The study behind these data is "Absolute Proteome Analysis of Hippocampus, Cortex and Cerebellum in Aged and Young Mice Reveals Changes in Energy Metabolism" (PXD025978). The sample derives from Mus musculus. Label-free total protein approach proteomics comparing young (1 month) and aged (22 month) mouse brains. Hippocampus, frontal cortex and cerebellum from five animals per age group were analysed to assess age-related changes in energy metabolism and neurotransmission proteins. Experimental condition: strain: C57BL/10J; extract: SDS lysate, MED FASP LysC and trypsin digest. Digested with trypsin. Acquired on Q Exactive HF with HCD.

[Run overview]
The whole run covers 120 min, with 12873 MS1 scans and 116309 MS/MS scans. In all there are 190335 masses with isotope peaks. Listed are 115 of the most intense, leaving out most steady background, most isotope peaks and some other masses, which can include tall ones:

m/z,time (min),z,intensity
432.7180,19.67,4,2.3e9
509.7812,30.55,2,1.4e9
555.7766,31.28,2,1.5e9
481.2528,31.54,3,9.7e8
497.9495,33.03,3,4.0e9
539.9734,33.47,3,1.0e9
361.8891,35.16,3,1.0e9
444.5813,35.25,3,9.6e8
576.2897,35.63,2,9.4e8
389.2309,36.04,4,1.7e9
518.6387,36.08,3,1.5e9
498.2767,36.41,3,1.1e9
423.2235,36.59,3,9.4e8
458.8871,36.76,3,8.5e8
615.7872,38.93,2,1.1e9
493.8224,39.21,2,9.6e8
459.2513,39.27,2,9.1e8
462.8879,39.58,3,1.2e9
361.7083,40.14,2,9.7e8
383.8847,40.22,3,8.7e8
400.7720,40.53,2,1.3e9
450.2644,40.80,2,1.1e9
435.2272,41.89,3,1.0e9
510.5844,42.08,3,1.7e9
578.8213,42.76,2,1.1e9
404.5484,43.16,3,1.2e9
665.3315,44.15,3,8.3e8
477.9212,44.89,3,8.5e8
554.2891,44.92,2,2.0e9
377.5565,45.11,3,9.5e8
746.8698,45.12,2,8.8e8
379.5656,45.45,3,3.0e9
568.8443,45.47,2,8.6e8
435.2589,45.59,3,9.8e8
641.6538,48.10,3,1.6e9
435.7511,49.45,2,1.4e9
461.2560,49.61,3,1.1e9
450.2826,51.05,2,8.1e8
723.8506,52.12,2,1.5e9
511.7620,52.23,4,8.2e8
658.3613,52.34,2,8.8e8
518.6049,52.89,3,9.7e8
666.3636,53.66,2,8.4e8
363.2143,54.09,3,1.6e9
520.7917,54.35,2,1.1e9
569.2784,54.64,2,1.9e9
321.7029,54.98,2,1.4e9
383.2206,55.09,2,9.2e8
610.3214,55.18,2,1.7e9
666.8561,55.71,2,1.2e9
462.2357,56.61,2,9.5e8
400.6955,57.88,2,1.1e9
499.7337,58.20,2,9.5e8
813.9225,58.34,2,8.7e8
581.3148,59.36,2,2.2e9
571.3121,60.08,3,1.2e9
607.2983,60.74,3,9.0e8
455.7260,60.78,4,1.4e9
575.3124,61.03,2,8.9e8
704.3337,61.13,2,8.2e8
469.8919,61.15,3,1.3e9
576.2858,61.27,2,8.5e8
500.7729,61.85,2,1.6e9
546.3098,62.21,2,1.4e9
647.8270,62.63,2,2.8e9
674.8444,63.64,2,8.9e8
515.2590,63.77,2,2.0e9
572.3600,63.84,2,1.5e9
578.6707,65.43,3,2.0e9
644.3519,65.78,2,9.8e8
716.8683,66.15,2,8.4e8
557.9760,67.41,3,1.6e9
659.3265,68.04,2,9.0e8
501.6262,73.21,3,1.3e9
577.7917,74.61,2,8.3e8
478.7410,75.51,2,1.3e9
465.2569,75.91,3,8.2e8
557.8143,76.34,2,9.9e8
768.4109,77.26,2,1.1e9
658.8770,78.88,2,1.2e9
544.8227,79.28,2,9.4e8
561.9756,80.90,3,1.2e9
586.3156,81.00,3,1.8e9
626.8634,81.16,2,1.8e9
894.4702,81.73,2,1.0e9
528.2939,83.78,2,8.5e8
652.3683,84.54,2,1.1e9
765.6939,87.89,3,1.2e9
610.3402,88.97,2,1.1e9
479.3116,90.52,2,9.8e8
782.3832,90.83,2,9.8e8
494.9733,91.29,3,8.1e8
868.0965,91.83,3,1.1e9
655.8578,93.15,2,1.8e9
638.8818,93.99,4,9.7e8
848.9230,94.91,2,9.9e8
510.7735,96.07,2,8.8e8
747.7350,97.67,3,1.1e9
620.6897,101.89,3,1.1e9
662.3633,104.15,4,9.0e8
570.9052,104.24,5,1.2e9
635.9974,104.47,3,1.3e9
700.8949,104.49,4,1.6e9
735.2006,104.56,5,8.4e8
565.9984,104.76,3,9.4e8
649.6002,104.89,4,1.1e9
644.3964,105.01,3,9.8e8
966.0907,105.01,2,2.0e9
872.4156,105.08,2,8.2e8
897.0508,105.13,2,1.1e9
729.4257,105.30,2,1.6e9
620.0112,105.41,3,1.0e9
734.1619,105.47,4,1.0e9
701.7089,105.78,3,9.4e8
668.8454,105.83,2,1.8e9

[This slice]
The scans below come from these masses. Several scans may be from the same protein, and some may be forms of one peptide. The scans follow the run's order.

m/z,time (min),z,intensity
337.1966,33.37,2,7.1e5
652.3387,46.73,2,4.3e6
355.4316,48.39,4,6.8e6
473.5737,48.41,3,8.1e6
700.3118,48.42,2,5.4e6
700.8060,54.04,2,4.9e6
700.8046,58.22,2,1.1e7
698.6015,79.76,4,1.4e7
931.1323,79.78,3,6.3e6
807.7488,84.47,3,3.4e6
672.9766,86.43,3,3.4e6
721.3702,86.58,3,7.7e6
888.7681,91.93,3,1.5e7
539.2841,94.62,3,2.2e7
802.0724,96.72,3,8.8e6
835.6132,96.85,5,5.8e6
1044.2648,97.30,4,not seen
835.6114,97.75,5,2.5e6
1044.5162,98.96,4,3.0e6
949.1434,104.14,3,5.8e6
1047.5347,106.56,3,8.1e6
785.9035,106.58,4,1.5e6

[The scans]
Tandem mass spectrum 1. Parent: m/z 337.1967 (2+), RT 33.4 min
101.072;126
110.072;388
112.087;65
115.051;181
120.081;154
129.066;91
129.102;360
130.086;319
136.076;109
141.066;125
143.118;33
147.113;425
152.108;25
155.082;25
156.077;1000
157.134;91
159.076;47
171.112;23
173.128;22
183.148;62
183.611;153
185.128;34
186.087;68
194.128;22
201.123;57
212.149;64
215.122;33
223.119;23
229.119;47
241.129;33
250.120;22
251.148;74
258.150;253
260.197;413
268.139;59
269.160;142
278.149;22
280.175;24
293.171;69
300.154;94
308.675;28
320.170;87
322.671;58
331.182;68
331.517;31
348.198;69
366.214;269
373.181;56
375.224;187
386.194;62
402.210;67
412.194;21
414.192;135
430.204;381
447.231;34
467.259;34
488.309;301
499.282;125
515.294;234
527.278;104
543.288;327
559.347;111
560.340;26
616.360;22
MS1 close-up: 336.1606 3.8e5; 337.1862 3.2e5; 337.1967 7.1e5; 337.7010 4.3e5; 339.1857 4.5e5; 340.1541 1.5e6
Explained peaks: 147.113 [y1], 260.197 [y2], 375.224 [y3], 488.309 [y4], 559.347 [y5], 280.175 [y5^2], 616.360 [y6], 115.051 [b2], 186.087 [b3], 414.192 [b5], 527.278 [b6], 129.102 [y1-18], 130.086 [y1-17], 300.154 [internal ALD]
Suggested sequence: GGALDIK
Confidence in the match: 0.90
Source protein: Glutamate receptor ionotropic, delta-2 (Grid2, Q61625)

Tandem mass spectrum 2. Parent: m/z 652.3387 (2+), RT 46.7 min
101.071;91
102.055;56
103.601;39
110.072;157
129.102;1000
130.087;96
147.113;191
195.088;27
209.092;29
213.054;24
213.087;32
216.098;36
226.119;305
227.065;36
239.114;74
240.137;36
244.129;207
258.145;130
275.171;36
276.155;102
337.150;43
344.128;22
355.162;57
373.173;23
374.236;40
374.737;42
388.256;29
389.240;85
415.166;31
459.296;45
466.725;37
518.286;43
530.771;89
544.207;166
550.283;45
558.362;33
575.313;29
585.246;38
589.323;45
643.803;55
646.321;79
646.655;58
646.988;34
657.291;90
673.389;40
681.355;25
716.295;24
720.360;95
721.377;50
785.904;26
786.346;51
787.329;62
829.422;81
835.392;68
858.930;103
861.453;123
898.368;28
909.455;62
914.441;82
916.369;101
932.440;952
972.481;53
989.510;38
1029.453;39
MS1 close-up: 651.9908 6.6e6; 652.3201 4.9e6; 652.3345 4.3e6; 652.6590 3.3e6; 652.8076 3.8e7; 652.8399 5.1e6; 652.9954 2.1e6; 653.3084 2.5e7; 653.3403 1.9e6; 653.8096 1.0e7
Explained peaks: 147.113 [y1], 275.171 [y2], 388.256 [y3], 459.296 [y4], 558.362 [y5], 673.389 [y6], 861.453 [y8], 989.510 [y9], 129.102 [y1-18], 130.087 [y1-17], 258.145 [y2-17], 972.481 [y9-17], 550.283 [y10-18^2], 101.071 [Imm-Q]
Suggested sequence: VSQQGMDVALQK
Confidence in the match: 0.90
Source protein: Glutamate receptor ionotropic, delta-2 (Grid2, Q61625)

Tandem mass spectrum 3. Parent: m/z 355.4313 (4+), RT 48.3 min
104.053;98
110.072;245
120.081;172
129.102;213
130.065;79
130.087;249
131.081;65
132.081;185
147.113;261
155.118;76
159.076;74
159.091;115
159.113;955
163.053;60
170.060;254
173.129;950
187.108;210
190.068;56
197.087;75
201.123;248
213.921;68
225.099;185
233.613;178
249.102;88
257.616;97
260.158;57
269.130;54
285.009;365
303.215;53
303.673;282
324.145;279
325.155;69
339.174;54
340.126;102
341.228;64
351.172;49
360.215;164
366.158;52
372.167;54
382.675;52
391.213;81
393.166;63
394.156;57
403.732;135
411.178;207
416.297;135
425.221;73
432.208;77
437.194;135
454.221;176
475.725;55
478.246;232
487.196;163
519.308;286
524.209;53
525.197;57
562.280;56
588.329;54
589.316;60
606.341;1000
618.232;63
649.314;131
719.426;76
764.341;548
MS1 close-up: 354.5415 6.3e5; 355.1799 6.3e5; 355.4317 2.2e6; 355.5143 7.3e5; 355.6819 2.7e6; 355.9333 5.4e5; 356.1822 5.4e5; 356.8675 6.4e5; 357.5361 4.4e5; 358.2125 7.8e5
Explained peaks: 147.113 [y1], 303.215 [y2], 416.297 [y3], 519.308 [y4], 260.158 [y4^2], 606.341 [y5], 303.673 [y5^2], 719.426 [y6], 360.215 [y6^2], 403.732 [y7^2], 324.145 [b2], 411.178 [b3], 129.102 [y1-18], 130.087 [y1-17], 588.329 [y5-18], 589.316 [y5-17], 393.166 [b3-18], 197.087 [b3-18^2], 524.209 [b4-18], 351.172 [precursor-17^4], 104.053 [Imm-M], 110.072 [Imm-H], 159.091 [Imm-W]
Suggested sequence: WHSMASLSCIRK
Confidence in the match: 0.99
Source protein: Glutamate receptor ionotropic, delta-2 (Grid2, Q61625)

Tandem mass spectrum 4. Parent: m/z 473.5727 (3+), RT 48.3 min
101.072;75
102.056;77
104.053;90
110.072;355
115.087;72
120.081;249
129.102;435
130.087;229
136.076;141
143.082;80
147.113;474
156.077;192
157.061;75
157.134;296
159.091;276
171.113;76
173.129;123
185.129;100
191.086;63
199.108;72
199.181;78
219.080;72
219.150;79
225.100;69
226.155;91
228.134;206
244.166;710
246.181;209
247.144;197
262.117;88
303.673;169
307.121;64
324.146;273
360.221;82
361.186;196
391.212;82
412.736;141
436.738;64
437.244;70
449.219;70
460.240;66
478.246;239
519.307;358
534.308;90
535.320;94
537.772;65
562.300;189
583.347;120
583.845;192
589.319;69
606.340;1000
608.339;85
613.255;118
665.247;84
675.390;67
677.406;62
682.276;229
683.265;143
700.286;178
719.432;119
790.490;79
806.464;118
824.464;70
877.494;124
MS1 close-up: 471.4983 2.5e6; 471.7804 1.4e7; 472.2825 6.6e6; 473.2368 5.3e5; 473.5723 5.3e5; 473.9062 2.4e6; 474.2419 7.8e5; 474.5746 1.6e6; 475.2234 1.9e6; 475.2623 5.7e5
Same neutral mass as scan 3, at another charge and at about the same time. Recurring here: that scan's b2, y1, y4, y5 and y5^2.
Explained peaks: 147.113 [y1], 519.307 [y4], 606.340 [y5], 303.673 [y5^2], 806.464 [y7], 877.494 [y8], 324.146 [b2], 613.255 [b5], 700.286 [b6], 129.102 [y1-18], 130.087 [y1-17], 589.319 [y5-17], 682.276 [b6-18], 191.086 [internal SM-28], 219.080 [internal SM], 225.100 [internal HS], 104.053 [Imm-M], 110.072 [Imm-H], 159.091 [Imm-W]
Suggested sequence: WHSMASLSCIRK
Confidence in the match: 0.99
Source protein: Glutamate receptor ionotropic, delta-2 (Grid2, Q61625)

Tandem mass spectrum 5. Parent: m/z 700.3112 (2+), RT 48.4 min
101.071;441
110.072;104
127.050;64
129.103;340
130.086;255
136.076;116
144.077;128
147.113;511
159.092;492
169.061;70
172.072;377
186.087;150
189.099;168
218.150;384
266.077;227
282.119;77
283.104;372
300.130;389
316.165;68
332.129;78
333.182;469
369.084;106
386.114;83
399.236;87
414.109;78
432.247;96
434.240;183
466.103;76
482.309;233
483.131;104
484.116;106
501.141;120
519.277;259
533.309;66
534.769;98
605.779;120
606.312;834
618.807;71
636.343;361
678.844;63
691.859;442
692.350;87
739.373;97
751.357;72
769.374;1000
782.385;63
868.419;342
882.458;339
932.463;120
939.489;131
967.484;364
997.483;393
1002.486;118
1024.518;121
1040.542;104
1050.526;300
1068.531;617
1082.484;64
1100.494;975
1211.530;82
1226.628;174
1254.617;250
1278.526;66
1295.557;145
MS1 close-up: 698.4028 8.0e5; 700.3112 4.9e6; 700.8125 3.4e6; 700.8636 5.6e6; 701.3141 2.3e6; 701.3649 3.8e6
Explained peaks: 147.113 [y1], 218.150 [y2], 432.247 [y4], 519.277 [y5], 606.312 [y6], 769.374 [y7], 882.458 [y8], 997.483 [y9], 1100.494 [y10], 172.072 [b2], 300.130 [b3], 129.103 [y1-18], 130.086 [y1-17], 751.357 [y7-18], 1082.484 [y10-18], 1211.530 [y11-17], 605.779 [y11-18^2], 282.119 [b3-18], 283.104 [b3-17], 386.114 [b4-17], 501.141 [b5-17], 144.077 [a2], 186.087 [internal GQ], 332.129 [internal CDL], 101.071 [Imm-Q], 136.076 [Imm-Y]
Suggested sequence: NGQCDLYSSVDAK
Confidence in the match: 0.99
Source protein: Glutamate receptor ionotropic, delta-2 (Grid2, Q61625)
Probable second peptide in the scan: ELRPNEEVTWK/2 at m/z 700.86, with 399.236 [b3], 434.240 [y3], 533.309 [y4], 739.373 [b6], 868.419 [b7], 967.484 [b8], 1002.486 [y8], 1068.531 [b9], 1254.617 [b10]

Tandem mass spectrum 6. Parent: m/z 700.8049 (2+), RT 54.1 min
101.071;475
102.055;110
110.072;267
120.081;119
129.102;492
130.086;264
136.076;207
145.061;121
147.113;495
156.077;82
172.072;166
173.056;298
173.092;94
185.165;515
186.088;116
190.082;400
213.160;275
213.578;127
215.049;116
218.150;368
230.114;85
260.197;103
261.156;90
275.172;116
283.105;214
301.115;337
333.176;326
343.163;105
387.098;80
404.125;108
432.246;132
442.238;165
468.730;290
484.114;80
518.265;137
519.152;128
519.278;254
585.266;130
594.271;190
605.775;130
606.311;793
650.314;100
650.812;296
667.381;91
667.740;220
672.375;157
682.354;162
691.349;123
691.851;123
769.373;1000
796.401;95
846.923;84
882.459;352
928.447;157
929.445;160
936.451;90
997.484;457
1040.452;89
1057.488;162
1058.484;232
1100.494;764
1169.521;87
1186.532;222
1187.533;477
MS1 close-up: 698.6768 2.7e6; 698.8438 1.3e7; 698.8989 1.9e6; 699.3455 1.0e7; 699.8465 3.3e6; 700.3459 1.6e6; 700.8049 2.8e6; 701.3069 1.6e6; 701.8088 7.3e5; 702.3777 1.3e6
Against scan 5, the neutral mass is about 0.99 Da heavier. The peaks in common include that scan's y2, y4, y5, y6, y7, y8, y9 and y10. Shifted by that mass: scan 5's b2 to 173.056, b3 to 301.115.
Explained peaks: 147.113 [y1], 218.150 [y2], 333.176 [y3], 432.246 [y4], 519.278 [y5], 606.311 [y6], 769.373 [y7], 882.459 [y8], 997.484 [y9], 1100.494 [y10], 173.056 [b2], 301.115 [b3], 404.125 [b4], 519.152 [b5], 129.102 [y1-18], 130.086 [y1-17], 605.775 [y11-18^2], 283.105 [b3-18], 387.098 [b4-17], 145.061 [a2], 186.088 [internal GQ], 101.071 [Imm-Q], 136.076 [Imm-Y]
Suggested sequence: N[Deamidated]GQCDLYSSVDAK
Confidence in the match: 0.95
Source protein: Glutamate receptor ionotropic, delta-2 (Grid2, Q61625)

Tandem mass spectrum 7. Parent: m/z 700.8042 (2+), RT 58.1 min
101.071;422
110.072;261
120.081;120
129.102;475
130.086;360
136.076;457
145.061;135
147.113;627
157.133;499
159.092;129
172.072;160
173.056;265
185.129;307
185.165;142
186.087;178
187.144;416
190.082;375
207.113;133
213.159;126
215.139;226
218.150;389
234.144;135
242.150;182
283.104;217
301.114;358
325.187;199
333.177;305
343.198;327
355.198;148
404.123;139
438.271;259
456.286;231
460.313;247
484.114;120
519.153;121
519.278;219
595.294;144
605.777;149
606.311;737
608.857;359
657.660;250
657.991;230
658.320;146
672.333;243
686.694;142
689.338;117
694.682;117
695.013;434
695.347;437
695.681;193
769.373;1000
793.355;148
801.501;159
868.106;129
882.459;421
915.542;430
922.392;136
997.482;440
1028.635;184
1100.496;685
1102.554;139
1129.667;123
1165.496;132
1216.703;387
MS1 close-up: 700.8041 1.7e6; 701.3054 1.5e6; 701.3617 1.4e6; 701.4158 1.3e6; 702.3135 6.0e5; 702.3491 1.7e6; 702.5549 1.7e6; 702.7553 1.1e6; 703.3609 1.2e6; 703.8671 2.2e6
The same precursor as scan 6, but 4 min later. Shared peaks include scan 6's y2, y3, y5, y6, y7, y8, y9 and y10.
Explained peaks: 147.113 [y1], 218.150 [y2], 333.177 [y3], 519.278 [y5], 606.311 [y6], 769.373 [y7], 882.459 [y8], 997.482 [y9], 1100.496 [y10], 173.056 [b2], 301.114 [b3], 404.123 [b4], 519.153 [b5], 129.102 [y1-18], 130.086 [y1-17], 605.777 [y11-18^2], 283.104 [b3-18], 145.061 [a2], 101.071 [Imm-Q], 136.076 [Imm-Y]
Suggested sequence: N[Deamidated]GQCDLYSSVDAK
Confidence in the match: 0.98
Source protein: Glutamate receptor ionotropic, delta-2 (Grid2, Q61625)

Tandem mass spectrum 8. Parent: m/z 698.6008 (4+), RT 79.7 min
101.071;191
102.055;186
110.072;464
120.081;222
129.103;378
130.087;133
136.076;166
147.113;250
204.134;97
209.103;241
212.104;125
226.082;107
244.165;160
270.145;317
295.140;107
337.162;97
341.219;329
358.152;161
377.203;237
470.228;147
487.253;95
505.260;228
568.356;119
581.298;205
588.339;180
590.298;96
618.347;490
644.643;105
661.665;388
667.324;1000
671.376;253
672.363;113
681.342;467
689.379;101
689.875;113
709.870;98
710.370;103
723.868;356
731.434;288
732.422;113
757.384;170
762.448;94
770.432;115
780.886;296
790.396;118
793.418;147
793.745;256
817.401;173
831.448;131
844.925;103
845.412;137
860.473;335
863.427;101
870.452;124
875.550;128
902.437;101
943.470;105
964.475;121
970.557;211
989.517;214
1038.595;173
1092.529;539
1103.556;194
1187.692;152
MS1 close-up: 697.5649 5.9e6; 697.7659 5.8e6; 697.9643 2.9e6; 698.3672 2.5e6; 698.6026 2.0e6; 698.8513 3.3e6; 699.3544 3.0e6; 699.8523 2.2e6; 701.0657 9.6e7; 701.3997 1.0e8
Explained peaks: 147.113 [y1], 377.203 [y3], 505.260 [y4], 618.347 [y5], 731.434 [y6], 860.473 [y7], 989.517 [y8], 1103.556 [y9], 581.298 [b10^2], 667.324 [b12^2], 723.868 [b13^2], 780.886 [b14^2], 844.925 [b15^2], 644.643 [b17^3], 129.103 [y1-18], 130.087 [y1-17], 487.253 [y4-18], 101.071 [Imm-Q], 102.055 [Imm-E], 120.081 [Imm-F]
Suggested sequence: KDDEVFRTAVGDLNQNEEILQTEK
Confidence in the match: 0.99
Source protein: Glutamate receptor ionotropic, delta-2 (Grid2, Q61625)

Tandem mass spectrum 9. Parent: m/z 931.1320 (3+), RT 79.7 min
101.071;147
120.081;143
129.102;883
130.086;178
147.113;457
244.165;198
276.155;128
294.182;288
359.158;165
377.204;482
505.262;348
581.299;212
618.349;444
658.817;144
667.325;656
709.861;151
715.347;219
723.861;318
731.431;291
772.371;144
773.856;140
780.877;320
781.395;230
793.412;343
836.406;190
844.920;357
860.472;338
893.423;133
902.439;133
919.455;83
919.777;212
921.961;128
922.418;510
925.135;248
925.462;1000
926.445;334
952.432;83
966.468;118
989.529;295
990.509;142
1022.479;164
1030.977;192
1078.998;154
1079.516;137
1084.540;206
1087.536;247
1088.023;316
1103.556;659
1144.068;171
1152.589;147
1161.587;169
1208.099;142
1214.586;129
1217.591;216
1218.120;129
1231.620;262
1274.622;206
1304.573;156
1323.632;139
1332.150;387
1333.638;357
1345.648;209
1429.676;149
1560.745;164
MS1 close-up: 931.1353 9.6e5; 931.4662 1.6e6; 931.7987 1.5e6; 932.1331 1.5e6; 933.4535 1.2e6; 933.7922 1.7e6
The same neutral mass as scan 8, in a different charge state and at about the same time. The peaks in common include that scan's y1, y3, y4, y5, y6, y7, y8 and y9.
Explained peaks: 147.113 [y1], 276.155 [y2], 377.204 [y3], 505.262 [y4], 618.349 [y5], 731.431 [y6], 860.472 [y7], 989.529 [y8], 1103.556 [y9], 1231.620 [y10], 1345.648 [y11], 1152.589 [y20^2], 1274.622 [y22^2], 1332.150 [y23^2], 359.158 [b3], 1161.587 [b10], 581.299 [b10^2], 1333.638 [b12], 667.325 [b12^2], 723.861 [b13^2], 1560.745 [b14], 780.877 [b14^2], 844.920 [b15^2], 966.468 [b17^2], 1030.977 [b18^2], 1087.536 [b19^2], 1144.068 [b20^2], 1208.099 [b21^2], 129.102 [y1-18], 130.086 [y1-17], 1214.586 [y10-17], 1323.632 [y23-17^2], 658.817 [b12-17^2], 1429.676 [b13-17], 715.347 [b13-17^2], 772.371 [b14-17^2], 836.406 [b15-17^2], 893.423 [b16-17^2], 1022.479 [b18-17^2], 1078.998 [b19-17^2], 925.135 [precursor-18^3], 925.462 [precursor-17^3], 101.071 [Imm-Q], 120.081 [Imm-F]
Suggested sequence: KDDEVFRTAVGDLNQNEEILQTEK
Confidence in the match: 0.99
Source protein: Glutamate receptor ionotropic, delta-2 (Grid2, Q61625)

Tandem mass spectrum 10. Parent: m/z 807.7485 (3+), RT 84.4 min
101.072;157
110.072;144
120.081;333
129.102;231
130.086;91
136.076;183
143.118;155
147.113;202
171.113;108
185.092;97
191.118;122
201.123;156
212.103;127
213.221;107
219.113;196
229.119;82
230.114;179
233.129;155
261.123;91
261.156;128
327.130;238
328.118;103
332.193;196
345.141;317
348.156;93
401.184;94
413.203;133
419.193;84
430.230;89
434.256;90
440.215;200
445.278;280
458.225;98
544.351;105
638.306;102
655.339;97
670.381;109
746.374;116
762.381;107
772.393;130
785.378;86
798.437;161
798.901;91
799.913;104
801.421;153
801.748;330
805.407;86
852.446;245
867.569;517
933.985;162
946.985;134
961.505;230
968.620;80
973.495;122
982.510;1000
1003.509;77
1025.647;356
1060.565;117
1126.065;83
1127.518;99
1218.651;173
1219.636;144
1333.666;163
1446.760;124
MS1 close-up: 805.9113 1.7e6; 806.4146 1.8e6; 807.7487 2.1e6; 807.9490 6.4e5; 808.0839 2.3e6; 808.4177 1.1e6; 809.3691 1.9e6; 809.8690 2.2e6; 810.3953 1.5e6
Explained peaks: 147.113 [y1], 434.256 [y3], 670.381 [y5], 798.437 [y6], 961.505 [y7], 1060.565 [y8], 1218.651 [y10], 1333.666 [y11], 1446.760 [y12], 852.446 [y15^2], 933.985 [y16^2], 982.510 [y17^2], 230.114 [b2], 345.141 [b3], 458.225 [b4], 129.102 [y1-18], 130.086 [y1-17], 261.123 [y2-17], 973.495 [y17-18^2], 212.103 [b2-18], 327.130 [b3-18], 328.118 [b3-17], 440.215 [b4-18], 101.072 [a1], 430.230 [a4], 801.748 [precursor-18^3], 143.118 [internal AV-28], 171.113 [internal AV], 201.123 [internal TV], 229.119 [internal DI], 419.193 [internal PYGT], 110.072 [Imm-H], 136.076 [Imm-Y]
Suggested sequence: QTDIPYGTVLDSAVYQHVRMK
Confidence in the match: 0.99
Source protein: Glutamate receptor ionotropic, delta-2 (Grid2, Q61625)

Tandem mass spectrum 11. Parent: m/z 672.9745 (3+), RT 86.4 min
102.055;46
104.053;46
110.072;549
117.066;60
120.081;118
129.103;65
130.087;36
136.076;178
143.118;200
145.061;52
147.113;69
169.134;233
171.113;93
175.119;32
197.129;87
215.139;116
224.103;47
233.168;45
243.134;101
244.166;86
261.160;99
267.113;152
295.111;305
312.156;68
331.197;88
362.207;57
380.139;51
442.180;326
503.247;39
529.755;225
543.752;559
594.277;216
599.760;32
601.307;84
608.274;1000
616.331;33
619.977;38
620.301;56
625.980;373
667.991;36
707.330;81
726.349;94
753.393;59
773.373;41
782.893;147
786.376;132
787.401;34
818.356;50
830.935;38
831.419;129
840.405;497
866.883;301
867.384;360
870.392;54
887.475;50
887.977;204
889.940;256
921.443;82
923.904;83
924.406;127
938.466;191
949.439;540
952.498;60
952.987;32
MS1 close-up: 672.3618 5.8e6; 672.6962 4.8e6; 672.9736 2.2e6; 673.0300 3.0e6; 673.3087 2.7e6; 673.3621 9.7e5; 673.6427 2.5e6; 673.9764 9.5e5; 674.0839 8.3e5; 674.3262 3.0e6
Explained peaks: 175.119 [y1], 620.301 [y4], 707.330 [y5], 870.392 [y6], 818.356 [y12^2], 866.883 [y13^2], 923.904 [y14^2], 171.113 [b2], 143.118 [a2], 102.055 [Imm-E], 104.053 [Imm-M], 120.081 [Imm-F], 136.076 [Imm-Y], 867.384 [y13^2 M+1], 924.406 [y14^2 M+1]
Suggested sequence: GLNPFERDSMYSQMWR
Confidence in the match: 0.90
Source protein: Glutamate receptor ionotropic, delta-2 (Grid2, Q61625)

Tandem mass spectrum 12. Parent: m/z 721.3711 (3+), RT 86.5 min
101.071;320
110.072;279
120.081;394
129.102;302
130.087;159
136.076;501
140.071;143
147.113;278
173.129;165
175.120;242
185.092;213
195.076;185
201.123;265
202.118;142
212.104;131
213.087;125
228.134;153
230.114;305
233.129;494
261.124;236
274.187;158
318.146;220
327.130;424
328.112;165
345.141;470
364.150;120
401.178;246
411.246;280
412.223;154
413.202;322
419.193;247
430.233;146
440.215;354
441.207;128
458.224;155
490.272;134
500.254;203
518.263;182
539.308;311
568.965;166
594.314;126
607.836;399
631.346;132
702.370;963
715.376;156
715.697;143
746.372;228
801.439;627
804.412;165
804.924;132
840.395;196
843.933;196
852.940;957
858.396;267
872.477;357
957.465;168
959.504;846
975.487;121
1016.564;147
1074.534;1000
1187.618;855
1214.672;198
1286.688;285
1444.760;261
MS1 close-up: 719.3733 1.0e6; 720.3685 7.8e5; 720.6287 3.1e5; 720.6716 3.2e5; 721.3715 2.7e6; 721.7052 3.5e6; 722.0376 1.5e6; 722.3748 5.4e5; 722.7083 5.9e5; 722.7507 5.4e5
Compared with scan 10, the neutral mass is about 259.13 Da lighter. Recurring here: scan 10's b2, b3 and b4. Moved by the same mass: scan 10's y3 to 175.120 (y1 here), y5 to 411.246 (y3 here), y6 to 539.308 (y4 here), y7 to 702.370 (y5 here), y8 to 801.439 (y6 here).
Explained peaks: 175.120 [y1], 274.187 [y2], 411.246 [y3], 539.308 [y4], 702.370 [y5], 801.439 [y6], 872.477 [y7], 959.504 [y8], 1074.534 [y9], 1187.618 [y10], 594.314 [y10^2], 1286.688 [y11], 1444.760 [y13], 804.412 [y14^2], 852.940 [y15^2], 230.114 [b2], 345.141 [b3], 458.224 [b4], 975.487 [b9], 843.933 [y15-18^2], 212.104 [b2-18], 213.087 [b2-17], 327.130 [b3-18], 328.112 [b3-17], 440.215 [b4-18], 858.396 [b8-18], 957.465 [b9-18], 101.071 [a1], 202.118 [a2], 430.233 [a4], 715.697 [precursor-17^3], 173.129 [internal TV-28], 201.123 [internal TV], 233.129 [internal PY-28], 261.124 [internal PY], 318.146 [internal PYG], 419.193 [internal PYGT], 518.263 [internal PYGTV], 631.346 [internal PYGTVL], 110.072 [Imm-H], 136.076 [Imm-Y]
Suggested sequence: QTDIPYGTVLDSAVYQHVR
Confidence in the match: 0.99
Source protein: Glutamate receptor ionotropic, delta-2 (Grid2, Q61625)

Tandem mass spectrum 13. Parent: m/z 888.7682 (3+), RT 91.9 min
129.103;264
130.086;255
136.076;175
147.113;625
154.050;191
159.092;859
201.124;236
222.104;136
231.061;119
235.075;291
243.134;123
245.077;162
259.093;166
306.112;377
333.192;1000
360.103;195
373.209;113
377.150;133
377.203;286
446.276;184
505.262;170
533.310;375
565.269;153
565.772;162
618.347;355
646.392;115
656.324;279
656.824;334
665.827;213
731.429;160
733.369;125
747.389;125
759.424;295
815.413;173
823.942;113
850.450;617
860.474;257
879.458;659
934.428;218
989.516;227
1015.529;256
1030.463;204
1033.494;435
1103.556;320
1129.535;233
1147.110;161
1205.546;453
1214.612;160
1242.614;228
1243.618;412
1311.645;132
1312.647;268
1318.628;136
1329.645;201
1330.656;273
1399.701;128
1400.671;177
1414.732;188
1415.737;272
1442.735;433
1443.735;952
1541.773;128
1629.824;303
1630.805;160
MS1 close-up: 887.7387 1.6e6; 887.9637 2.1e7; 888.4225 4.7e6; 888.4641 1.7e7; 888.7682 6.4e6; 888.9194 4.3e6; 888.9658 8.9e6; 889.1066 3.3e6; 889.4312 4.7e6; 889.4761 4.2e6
Explained peaks: 147.113 [y1], 377.203 [y3], 505.262 [y4], 618.347 [y5], 731.429 [y6], 860.474 [y7], 989.516 [y8], 1103.556 [y9], 1630.805 [y14], 231.061 [b2], 360.103 [b3], 934.428 [b8], 1033.494 [b9], 1205.546 [b11], 1318.628 [b12], 129.103 [y1-18], 130.086 [y1-17]
Suggested sequence: DDEVFRTAVGDLNQNEEILQTEK picked at isotope +1
Confidence in the match: 0.98
Source protein: Glutamate receptor ionotropic, delta-2 (Grid2, Q61625)

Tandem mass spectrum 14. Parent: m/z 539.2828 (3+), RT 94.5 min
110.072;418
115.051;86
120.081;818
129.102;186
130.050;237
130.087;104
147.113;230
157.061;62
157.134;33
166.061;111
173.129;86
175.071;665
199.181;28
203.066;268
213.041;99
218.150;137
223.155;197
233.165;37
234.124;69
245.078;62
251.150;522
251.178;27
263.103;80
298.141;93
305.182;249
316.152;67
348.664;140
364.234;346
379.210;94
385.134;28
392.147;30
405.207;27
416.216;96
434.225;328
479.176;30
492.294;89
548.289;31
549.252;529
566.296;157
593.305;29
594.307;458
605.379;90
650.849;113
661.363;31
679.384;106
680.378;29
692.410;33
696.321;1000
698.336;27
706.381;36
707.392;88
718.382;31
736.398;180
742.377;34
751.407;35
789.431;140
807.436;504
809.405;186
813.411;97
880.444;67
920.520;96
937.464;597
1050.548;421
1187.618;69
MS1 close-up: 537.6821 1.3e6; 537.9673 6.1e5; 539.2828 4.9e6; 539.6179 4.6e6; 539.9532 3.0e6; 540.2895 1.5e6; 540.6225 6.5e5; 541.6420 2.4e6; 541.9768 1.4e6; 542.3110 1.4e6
Explained peaks: 147.113 [y1], 218.150 [y2], 305.182 [y3], 434.225 [y4], 549.252 [y5], 696.321 [y6], 348.664 [y6^2], 809.405 [y7], 405.207 [y7^2], 880.444 [y8], 937.464 [y9], 1050.548 [y10], 594.307 [y11^2], 650.849 [y12^2], 707.392 [y13^2], 203.066 [b2], 316.152 [b3], 566.296 [b5], 679.384 [b6], 736.398 [b7], 807.436 [b8], 920.520 [b9], 129.102 [y1-18], 130.087 [y1-17], 416.216 [y4-18], 298.141 [b3-18], 548.289 [b5-18], 661.363 [b6-18], 789.431 [b8-18], 175.071 [a2], 223.155 [internal IH-28], 245.078 [internal DE], 251.150 [internal IH], 263.103 [internal FD], 364.234 [internal IIH], 379.210 [internal HIGA], 392.147 [internal FDE], 479.176 [internal FDES], 110.072 [Imm-H], 120.081 [Imm-F]
Suggested sequence: DSIIHIGAIFDESAK
Confidence in the match: 0.99
Source protein: Glutamate receptor ionotropic, delta-2 (Grid2, Q61625)

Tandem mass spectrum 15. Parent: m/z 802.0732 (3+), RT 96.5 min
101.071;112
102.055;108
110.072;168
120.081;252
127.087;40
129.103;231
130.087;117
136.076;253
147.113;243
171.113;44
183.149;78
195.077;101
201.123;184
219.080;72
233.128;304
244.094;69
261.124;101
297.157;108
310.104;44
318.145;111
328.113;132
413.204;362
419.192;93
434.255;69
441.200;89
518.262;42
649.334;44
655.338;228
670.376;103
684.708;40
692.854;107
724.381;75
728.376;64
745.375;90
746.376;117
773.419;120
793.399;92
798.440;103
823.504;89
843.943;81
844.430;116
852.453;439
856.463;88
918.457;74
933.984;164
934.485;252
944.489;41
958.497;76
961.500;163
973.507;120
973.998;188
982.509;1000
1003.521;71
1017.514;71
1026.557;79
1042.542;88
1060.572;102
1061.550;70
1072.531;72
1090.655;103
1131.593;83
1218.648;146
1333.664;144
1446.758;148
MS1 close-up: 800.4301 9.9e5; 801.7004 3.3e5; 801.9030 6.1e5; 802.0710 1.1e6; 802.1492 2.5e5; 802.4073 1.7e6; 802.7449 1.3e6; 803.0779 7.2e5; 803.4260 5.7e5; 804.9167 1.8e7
Against scan 10, the neutral mass is about 17.03 Da lighter. The peaks in common include that scan's y7, y8, y10, y11, y12, y15^2, y16^2 and y17^2. Moved by the same mass: scan 10's b3 to 328.113, b4 to 441.200.
Explained peaks: 147.113 [y1], 434.255 [y3], 670.376 [y5], 798.440 [y6], 961.500 [y7], 1060.572 [y8], 1131.593 [y9], 1218.648 [y10], 1333.664 [y11], 1446.758 [y12], 773.419 [y13^2], 852.453 [y15^2], 933.984 [y16^2], 982.509 [y17^2], 328.113 [b3], 441.200 [b4], 129.103 [y1-18], 130.087 [y1-17], 261.124 [y2-17], 944.489 [y7-17], 843.943 [y15-17^2], 973.507 [y17-18^2], 973.998 [y17-17^2], 195.077 [b2-18], 310.104 [b3-18], 413.204 [a4], 171.113 [internal AV], 201.123 [internal TV], 318.145 [internal PYG], 419.192 [internal PYGT], 518.262 [internal PYGTV], 101.071 [Imm-Q], 110.072 [Imm-H], 136.076 [Imm-Y], 934.485 [y16^2 M+1]
Suggested sequence: [Gln->pyro-Glu]-QTDIPYGTVLDSAVYQHVRMK
Confidence in the match: 0.99
Source protein: Glutamate receptor ionotropic, delta-2 (Grid2, Q61625)

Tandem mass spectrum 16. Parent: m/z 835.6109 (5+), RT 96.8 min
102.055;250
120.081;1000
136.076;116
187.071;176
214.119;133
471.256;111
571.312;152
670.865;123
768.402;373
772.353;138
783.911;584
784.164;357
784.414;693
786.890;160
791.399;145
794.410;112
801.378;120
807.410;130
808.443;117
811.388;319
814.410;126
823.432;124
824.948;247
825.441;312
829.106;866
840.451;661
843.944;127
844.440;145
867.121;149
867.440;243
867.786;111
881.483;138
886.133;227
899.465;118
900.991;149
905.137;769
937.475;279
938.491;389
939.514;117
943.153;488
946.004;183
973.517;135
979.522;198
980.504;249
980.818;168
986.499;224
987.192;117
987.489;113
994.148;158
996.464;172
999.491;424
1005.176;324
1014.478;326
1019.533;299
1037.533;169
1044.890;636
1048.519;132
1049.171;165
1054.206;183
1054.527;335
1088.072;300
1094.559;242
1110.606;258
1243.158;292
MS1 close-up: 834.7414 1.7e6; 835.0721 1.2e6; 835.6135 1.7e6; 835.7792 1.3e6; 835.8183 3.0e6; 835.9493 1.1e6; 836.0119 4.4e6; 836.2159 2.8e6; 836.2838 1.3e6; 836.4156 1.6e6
Explained peaks: 768.402 [y14^2], 824.948 [y15^2], 881.483 [y16^2], 946.004 [y17^2], 1019.533 [y18^2], 1088.072 [y19^2], 1243.158 [y22^2], 829.106 [y22^3], 867.121 [y23^3], 886.133 [y24^3], 905.137 [y25^3], 943.153 [y26^3], 1005.176 [y28^3], 1054.206 [y29^3], 214.119 [b3], 772.353 [b9], 1014.478 [b11], 996.464 [b11-18], 187.071 [internal GE], 102.055 [Imm-E], 120.081 [Imm-F], 136.076 [Imm-Y]
Suggested sequence: GGVN[Deamidated]GLTGDLEFGENGGNPNVHFEILGTNYGEELGRGVRK
Confidence in the match: 0.80
Source protein: Glutamate receptor ionotropic, delta-2 (Grid2, Q61625), if the peptide is right

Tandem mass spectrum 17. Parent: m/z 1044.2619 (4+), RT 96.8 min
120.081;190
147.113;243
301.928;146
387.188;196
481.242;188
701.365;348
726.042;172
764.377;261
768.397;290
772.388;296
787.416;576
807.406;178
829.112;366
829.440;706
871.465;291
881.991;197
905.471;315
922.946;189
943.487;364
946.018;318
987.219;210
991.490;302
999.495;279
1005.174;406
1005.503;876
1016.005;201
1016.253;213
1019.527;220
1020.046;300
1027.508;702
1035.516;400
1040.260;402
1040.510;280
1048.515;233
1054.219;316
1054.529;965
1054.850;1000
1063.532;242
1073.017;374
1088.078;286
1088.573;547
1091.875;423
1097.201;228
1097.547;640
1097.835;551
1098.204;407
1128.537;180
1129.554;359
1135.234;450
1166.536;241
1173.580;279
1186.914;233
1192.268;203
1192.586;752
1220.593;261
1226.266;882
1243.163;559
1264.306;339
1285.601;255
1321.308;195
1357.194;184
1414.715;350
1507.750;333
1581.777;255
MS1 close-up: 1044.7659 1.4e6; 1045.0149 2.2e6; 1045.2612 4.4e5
Explained peaks: 147.113 [y1], 768.397 [y14^2], 946.018 [y17^2], 1088.078 [y19^2], 1243.163 [y22^2], 829.112 [y22^3], 1357.194 [y25^2], 1414.715 [y26^2], 943.487 [y26^3], 1507.750 [y28^2], 1005.503 [y28^3], 1054.529 [y29^3], 1097.547 [y30^3], 1135.234 [y31^3], 1173.580 [y32^3], 1192.586 [y33^3], 1226.266 [y34^3], 481.242 [b6-17], 387.188 [internal LTGD], 120.081 [Imm-F], 829.440 [y22^3 M+1], 1088.573 [y19^2 M+1]
Suggested sequence: GGVNGLTGDLEFGEN[Deamidated]GGNPNVHFEILGTNYGEELGRGVRK
Confidence in the match: 0.80
Source protein: Glutamate receptor ionotropic, delta-2 (Grid2, Q61625), if the peptide is right

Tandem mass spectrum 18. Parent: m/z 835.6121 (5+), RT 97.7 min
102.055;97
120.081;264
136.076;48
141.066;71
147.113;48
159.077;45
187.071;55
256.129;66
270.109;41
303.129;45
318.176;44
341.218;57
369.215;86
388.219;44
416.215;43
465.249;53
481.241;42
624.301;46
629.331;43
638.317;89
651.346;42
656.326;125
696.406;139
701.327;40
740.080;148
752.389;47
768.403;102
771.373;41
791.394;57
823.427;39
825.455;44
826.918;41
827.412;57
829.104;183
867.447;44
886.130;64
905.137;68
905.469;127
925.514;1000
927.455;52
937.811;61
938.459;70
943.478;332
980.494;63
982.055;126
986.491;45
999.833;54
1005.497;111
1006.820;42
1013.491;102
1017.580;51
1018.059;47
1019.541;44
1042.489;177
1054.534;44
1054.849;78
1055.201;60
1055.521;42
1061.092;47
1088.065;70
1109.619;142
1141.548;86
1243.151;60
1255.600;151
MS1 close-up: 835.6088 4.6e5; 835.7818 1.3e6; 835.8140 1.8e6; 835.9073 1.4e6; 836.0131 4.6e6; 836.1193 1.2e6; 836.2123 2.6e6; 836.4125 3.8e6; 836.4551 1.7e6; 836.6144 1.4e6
Explained peaks: 147.113 [y1], 768.403 [y14^2], 1019.541 [y18^2], 1088.065 [y19^2], 1243.151 [y22^2], 829.104 [y22^3], 886.130 [y24^3], 905.137 [y25^3], 943.478 [y26^3], 986.491 [y27^3], 1005.497 [y28^3], 1054.534 [y29^3], 771.373 [b9], 1013.491 [b11], 481.241 [b6-17], 638.317 [b8-18], 102.055 [Imm-E], 120.081 [Imm-F], 136.076 [Imm-Y], 905.469 [y25^3 M+1]
Suggested sequence: GGVNGLTGDLEFGEN[Deamidated]GGNPNVHFEILGTNYGEELGRGVRK
Confidence in the match: 0.60
Close rivals: GGVNGLTGDLEFGENGGN[Deamidated]PNVHFEILGTNYGEELGRGVRK - 0.10; GGVN[Deamidated]GLTGDLEFGENGGNPNVHFEILGTNYGEELGRGVRK - 0.05
These differ only in where the modification sits.
Source protein: Glutamate receptor ionotropic, delta-2 (Grid2, Q61625), if the peptide is right

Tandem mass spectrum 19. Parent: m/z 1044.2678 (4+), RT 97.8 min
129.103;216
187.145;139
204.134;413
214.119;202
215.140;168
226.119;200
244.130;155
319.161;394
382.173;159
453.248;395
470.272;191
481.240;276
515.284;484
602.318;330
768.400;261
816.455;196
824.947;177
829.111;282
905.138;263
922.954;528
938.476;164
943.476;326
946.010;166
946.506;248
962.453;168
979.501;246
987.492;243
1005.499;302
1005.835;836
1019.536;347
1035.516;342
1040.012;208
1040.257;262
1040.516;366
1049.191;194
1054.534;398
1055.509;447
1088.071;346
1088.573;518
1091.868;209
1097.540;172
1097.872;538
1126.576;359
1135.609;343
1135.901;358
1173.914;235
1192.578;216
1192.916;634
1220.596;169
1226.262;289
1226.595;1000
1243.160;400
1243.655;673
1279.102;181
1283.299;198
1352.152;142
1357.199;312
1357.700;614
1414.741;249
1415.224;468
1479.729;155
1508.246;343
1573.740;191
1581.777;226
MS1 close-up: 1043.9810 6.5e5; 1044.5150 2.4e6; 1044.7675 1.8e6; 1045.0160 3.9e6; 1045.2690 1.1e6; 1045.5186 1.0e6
Explained peaks: 768.400 [y14^2], 824.947 [y15^2], 946.010 [y17^2], 1019.536 [y18^2], 1088.071 [y19^2], 1243.160 [y22^2], 829.111 [y22^3], 1357.199 [y25^2], 905.138 [y25^3], 214.119 [b3], 129.103 [y1-18], 481.240 [b6-17], 946.506 [y17^2 M+1], 1088.573 [y19^2 M+1], 1243.655 [y22^2 M+1], 1357.700 [y25^2 M+1]
Suggested sequence: GGVNGLTGDLEFGENGGNPNVHFEILGTNYGEELGRGVRK picked at isotope +1
Confidence in the match: 0.35
Close rivals: GGVN[Deamidated]GLTGDLEFGENGGNPNVHFEILGTNYGEELGRGVRK - 0.10; GGVNGLTGDLEFGEN[Deamidated]GGNPNVHFEILGTNYGEELGRGVRK - 0.10
The extra dalton could be deamidation or an isotope peak.
Source protein: Glutamate receptor ionotropic, delta-2 (Grid2, Q61625), if the peptide is right

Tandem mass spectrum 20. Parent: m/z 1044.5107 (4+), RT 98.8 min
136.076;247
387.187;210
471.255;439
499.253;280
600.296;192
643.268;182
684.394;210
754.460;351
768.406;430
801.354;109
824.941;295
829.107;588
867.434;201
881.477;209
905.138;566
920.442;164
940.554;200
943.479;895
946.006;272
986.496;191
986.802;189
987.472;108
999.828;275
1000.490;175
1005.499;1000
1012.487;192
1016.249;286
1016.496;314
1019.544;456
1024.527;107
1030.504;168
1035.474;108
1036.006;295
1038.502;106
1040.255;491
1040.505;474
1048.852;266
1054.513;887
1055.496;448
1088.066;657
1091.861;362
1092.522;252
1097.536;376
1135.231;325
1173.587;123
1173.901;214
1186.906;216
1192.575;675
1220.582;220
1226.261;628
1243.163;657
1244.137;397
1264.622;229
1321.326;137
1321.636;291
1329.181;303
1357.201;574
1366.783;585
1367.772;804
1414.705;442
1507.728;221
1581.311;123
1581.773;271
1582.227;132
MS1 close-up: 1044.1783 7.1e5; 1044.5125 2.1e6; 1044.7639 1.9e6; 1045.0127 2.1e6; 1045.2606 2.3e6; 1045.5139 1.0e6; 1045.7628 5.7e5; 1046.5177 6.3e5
Explained peaks: 768.406 [y14^2], 824.941 [y15^2], 881.477 [y16^2], 946.006 [y17^2], 1019.544 [y18^2], 1088.066 [y19^2], 1243.163 [y22^2], 829.107 [y22^3], 1357.201 [y25^2], 905.138 [y25^3], 499.253 [b6], 600.296 [b7], 867.434 [b10-18], 471.255 [a6], 387.187 [internal N[Deamidated]GLT], 136.076 [Imm-Y]
Suggested sequence: GGVN[Deamidated]GLTGDLEFGENGGNPNVHFEILGTNYGEELGRGVRK picked at isotope +1
Confidence in the match: 0.60
Close rivals: GGVNGLTGDLEFGEN[Deamidated]GGNPNVHFEILGTNYGEELGRGVRK picked at isotope +1 - 0.25
Source protein: Glutamate receptor ionotropic, delta-2 (Grid2, Q61625)

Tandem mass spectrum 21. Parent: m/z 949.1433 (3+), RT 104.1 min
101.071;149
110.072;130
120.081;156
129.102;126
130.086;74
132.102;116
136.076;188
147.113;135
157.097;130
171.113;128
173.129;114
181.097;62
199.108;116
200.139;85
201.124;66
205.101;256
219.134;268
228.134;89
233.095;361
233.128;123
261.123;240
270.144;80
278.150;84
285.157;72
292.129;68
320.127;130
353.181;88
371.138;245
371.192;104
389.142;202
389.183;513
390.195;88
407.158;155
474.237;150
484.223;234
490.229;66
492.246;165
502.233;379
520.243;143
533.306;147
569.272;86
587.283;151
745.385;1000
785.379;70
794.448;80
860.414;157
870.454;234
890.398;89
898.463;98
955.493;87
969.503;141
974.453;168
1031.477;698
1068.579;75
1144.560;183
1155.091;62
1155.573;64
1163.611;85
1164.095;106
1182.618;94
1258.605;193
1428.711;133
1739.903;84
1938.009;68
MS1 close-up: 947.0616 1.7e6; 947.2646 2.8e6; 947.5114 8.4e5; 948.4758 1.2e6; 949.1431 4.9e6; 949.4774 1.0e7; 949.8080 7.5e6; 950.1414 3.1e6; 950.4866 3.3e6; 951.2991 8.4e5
Explained peaks: 132.102 [y1], 219.134 [y2], 533.306 [y5], 745.385 [y7], 860.414 [y8], 974.453 [y9], 1031.477 [y10], 1144.560 [y11], 1258.605 [y12], 1428.711 [y14], 1739.903 [y17], 870.454 [y17^2], 1938.009 [y19], 969.503 [y19^2], 233.095 [b2], 320.127 [b3], 407.158 [b4], 520.243 [b5], 201.124 [y2-18], 502.233 [b5-18], 890.398 [b8-18], 205.101 [a2], 292.129 [a3], 492.246 [a5], 171.113 [internal LG], 181.097 [internal PT-18], 199.108 [internal PT], 200.139 [internal LN-28], 228.134 [internal LN], 233.128 [internal PY-28], 261.123 [internal PY], 285.157 [internal GLN], 389.183 [internal PYQ], 490.229 [internal YQPT], 587.283 [internal PYQPT], 101.071 [Imm-Q], 136.076 [Imm-Y]
Suggested sequence: TMSSIPYQPTPTLGLNLGNDPDRGTSI
Confidence in the match: 0.99
Source protein: Glutamate receptor ionotropic, delta-2 (Grid2, Q61625)

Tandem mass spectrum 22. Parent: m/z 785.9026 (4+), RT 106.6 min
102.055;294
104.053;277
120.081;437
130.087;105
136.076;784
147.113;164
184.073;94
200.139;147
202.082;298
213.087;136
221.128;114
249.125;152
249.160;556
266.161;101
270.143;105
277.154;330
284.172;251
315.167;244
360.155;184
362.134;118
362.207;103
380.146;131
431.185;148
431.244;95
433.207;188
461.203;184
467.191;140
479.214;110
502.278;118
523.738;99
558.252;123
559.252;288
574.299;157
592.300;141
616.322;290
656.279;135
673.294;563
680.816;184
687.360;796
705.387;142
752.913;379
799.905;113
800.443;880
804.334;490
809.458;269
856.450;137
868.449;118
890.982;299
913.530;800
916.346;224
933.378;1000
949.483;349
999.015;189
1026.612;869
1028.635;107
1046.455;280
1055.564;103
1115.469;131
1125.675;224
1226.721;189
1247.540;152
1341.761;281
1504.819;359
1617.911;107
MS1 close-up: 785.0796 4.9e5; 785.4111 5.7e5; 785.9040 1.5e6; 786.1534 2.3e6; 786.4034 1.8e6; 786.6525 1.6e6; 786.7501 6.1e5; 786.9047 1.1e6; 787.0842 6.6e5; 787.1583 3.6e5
Explained peaks: 147.113 [y1], 284.172 [y2], 431.244 [y3], 502.278 [y4], 616.322 [y5], 687.360 [y6], 800.443 [y7], 913.530 [y8], 1026.612 [y9], 1125.675 [y10], 1226.721 [y11], 1341.761 [y12], 1504.819 [y13], 752.913 [y13^2], 1617.911 [y14], 809.458 [y14^2], 890.982 [y15^2], 213.087 [b2], 360.155 [b3], 559.252 [b5], 673.294 [b6], 804.334 [b7], 933.378 [b8], 1046.455 [b9], 1247.540 [b11], 130.087 [y1-17], 266.161 [y2-18], 916.346 [b8-17], 1115.469 [b10-18], 184.073 [internal SN-18], 202.082 [internal SN], 249.160 [internal LY-28], 277.154 [internal LY], 315.167 [internal ISN], 362.134 [internal YDT-18], 380.146 [internal YDT], 479.214 [internal YDTV], 102.055 [Imm-E], 104.053 [Imm-M], 120.081 [Imm-F], 136.076 [Imm-Y]
Suggested sequence: DPFAQNMEISNLYIYDTVLLLANAFHK
Confidence in the match: 0.55
Close rivals: PDFAQNMEISNLYIYDTVLLLANAFHK - 0.45
These differ by one swap of neighbours.
Source protein: Glutamate receptor ionotropic, delta-2 (Grid2, Q61625), if the peptide is right

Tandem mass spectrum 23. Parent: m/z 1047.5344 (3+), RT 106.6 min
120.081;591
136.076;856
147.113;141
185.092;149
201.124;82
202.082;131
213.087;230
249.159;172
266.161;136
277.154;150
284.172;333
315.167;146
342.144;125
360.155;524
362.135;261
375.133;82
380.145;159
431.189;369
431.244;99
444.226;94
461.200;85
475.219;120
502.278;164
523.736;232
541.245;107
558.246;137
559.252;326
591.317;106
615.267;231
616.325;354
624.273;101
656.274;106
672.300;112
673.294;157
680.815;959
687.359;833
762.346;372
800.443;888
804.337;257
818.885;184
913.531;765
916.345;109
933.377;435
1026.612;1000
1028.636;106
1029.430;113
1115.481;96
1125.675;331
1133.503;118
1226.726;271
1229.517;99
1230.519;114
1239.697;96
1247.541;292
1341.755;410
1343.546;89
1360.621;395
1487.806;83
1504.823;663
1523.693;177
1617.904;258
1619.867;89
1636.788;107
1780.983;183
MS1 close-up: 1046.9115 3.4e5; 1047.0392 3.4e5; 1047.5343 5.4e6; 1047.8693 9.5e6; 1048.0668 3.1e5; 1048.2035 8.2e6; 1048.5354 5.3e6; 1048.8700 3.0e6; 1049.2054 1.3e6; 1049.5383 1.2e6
Explained peaks: 147.113 [y1], 284.172 [y2], 431.244 [y3], 502.278 [y4], 616.325 [y5], 687.359 [y6], 800.443 [y7], 913.531 [y8], 1026.612 [y9], 1125.675 [y10], 1226.726 [y11], 1341.755 [y12], 1504.823 [y13], 1617.904 [y14], 1780.983 [y15], 213.087 [b2], 360.155 [b3], 431.189 [b4], 559.252 [b5], 673.294 [b6], 804.337 [b7], 933.377 [b8], 1133.503 [b10], 1247.541 [b11], 1360.621 [b12], 1523.693 [b13], 1636.788 [b14], 266.161 [y2-18], 1487.806 [y13-17], 342.144 [b3-18], 541.245 [b5-18], 656.274 [b6-17], 916.345 [b8-17], 1029.430 [b9-17], 1115.481 [b10-18], 1229.517 [b11-18], 1230.519 [b11-17], 185.092 [a2], 201.124 [internal IS], 202.082 [internal SN], 249.159 [internal LY-28], 277.154 [internal LY], 315.167 [internal ISN], 362.135 [internal YDT-18], 375.133 [internal NME], 380.145 [internal YDT], 120.081 [Imm-F], 136.076 [Imm-Y]
Suggested sequence: PDFAQNMEISNLYIYDTVLLLANAFHK
Confidence in the match: 0.55
Close rivals: DPFAQNMEISNLYIYDTVLLLANAFHK - 0.20
These differ by one swap of neighbours.

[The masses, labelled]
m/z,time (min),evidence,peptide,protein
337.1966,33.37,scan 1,GGALDIK,Grid2
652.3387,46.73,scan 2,VSQQGMDVALQK,Grid2
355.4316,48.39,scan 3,WHSMASLSCIRK,Grid2
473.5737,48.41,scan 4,WHSMASLSCIRK,Grid2
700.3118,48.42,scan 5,NGQCDLYSSVDAK,Grid2
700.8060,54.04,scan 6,N[Deamidated]GQCDLYSSVDAK,Grid2
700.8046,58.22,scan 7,N[Deamidated]GQCDLYSSVDAK,Grid2
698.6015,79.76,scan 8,KDDEVFRTAVGDLNQNEEILQTEK,Grid2
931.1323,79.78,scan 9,KDDEVFRTAVGDLNQNEEILQTEK,Grid2
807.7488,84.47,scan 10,QTDIPYGTVLDSAVYQHVRMK,Grid2
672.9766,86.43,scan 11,GLNPFERDSMYSQMWR,Grid2
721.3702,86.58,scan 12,QTDIPYGTVLDSAVYQHVR,Grid2
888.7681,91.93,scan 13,DDEVFRTAVGDLNQNEEILQTEK picked at isotope +1,Grid2
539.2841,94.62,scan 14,DSIIHIGAIFDESAK,Grid2
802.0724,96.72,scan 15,[Gln->pyro-Glu]-QTDIPYGTVLDSAVYQHVRMK,Grid2
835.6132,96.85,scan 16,GGVN[Deamidated]GLTGDLEFGENGGNPNVHFEILGTNYGEELGRGVRK (uncertain),"Grid2, if the peptide is right"
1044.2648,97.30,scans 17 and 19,GGVNGLTGDLEFGEN[Deamidated]GGNPNVHFEILGTNYGEELGRGVRK (uncertain),"Grid2, if the peptide is right"
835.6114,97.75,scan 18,GGVNGLTGDLEFGEN[Deamidated]GGNPNVHFEILGTNYGEELGRGVRK (uncertain),"Grid2, if the peptide is right"
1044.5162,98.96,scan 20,GGVN[Deamidated]GLTGDLEFGENGGNPNVHFEILGTNYGEELGRGVRK picked at isotope +1 (uncertain),Grid2
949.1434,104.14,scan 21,TMSSIPYQPTPTLGLNLGNDPDRGTSI,Grid2
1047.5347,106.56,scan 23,PDFAQNMEISNLYIYDTVLLLANAFHK (uncertain),-
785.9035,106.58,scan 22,DPFAQNMEISNLYIYDTVLLLANAFHK (uncertain),"Grid2, if the peptide is right"

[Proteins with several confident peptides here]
- Scans 1, 2, 3, 4, 5, 6, 7, 8, 9, 10, 11, 12, 13, 14, 15, 20 and 21: 12 peptides of Glutamate receptor ionotropic, delta-2 (Grid2, Q61625). These scans cover residues 24-62, 188-199, 347-358, 376-415, 674-710, 808-820, 823-829 and 981-1007 of its 1007 residues. Scans 16, 17, 18, 19 and 22 may belong here too.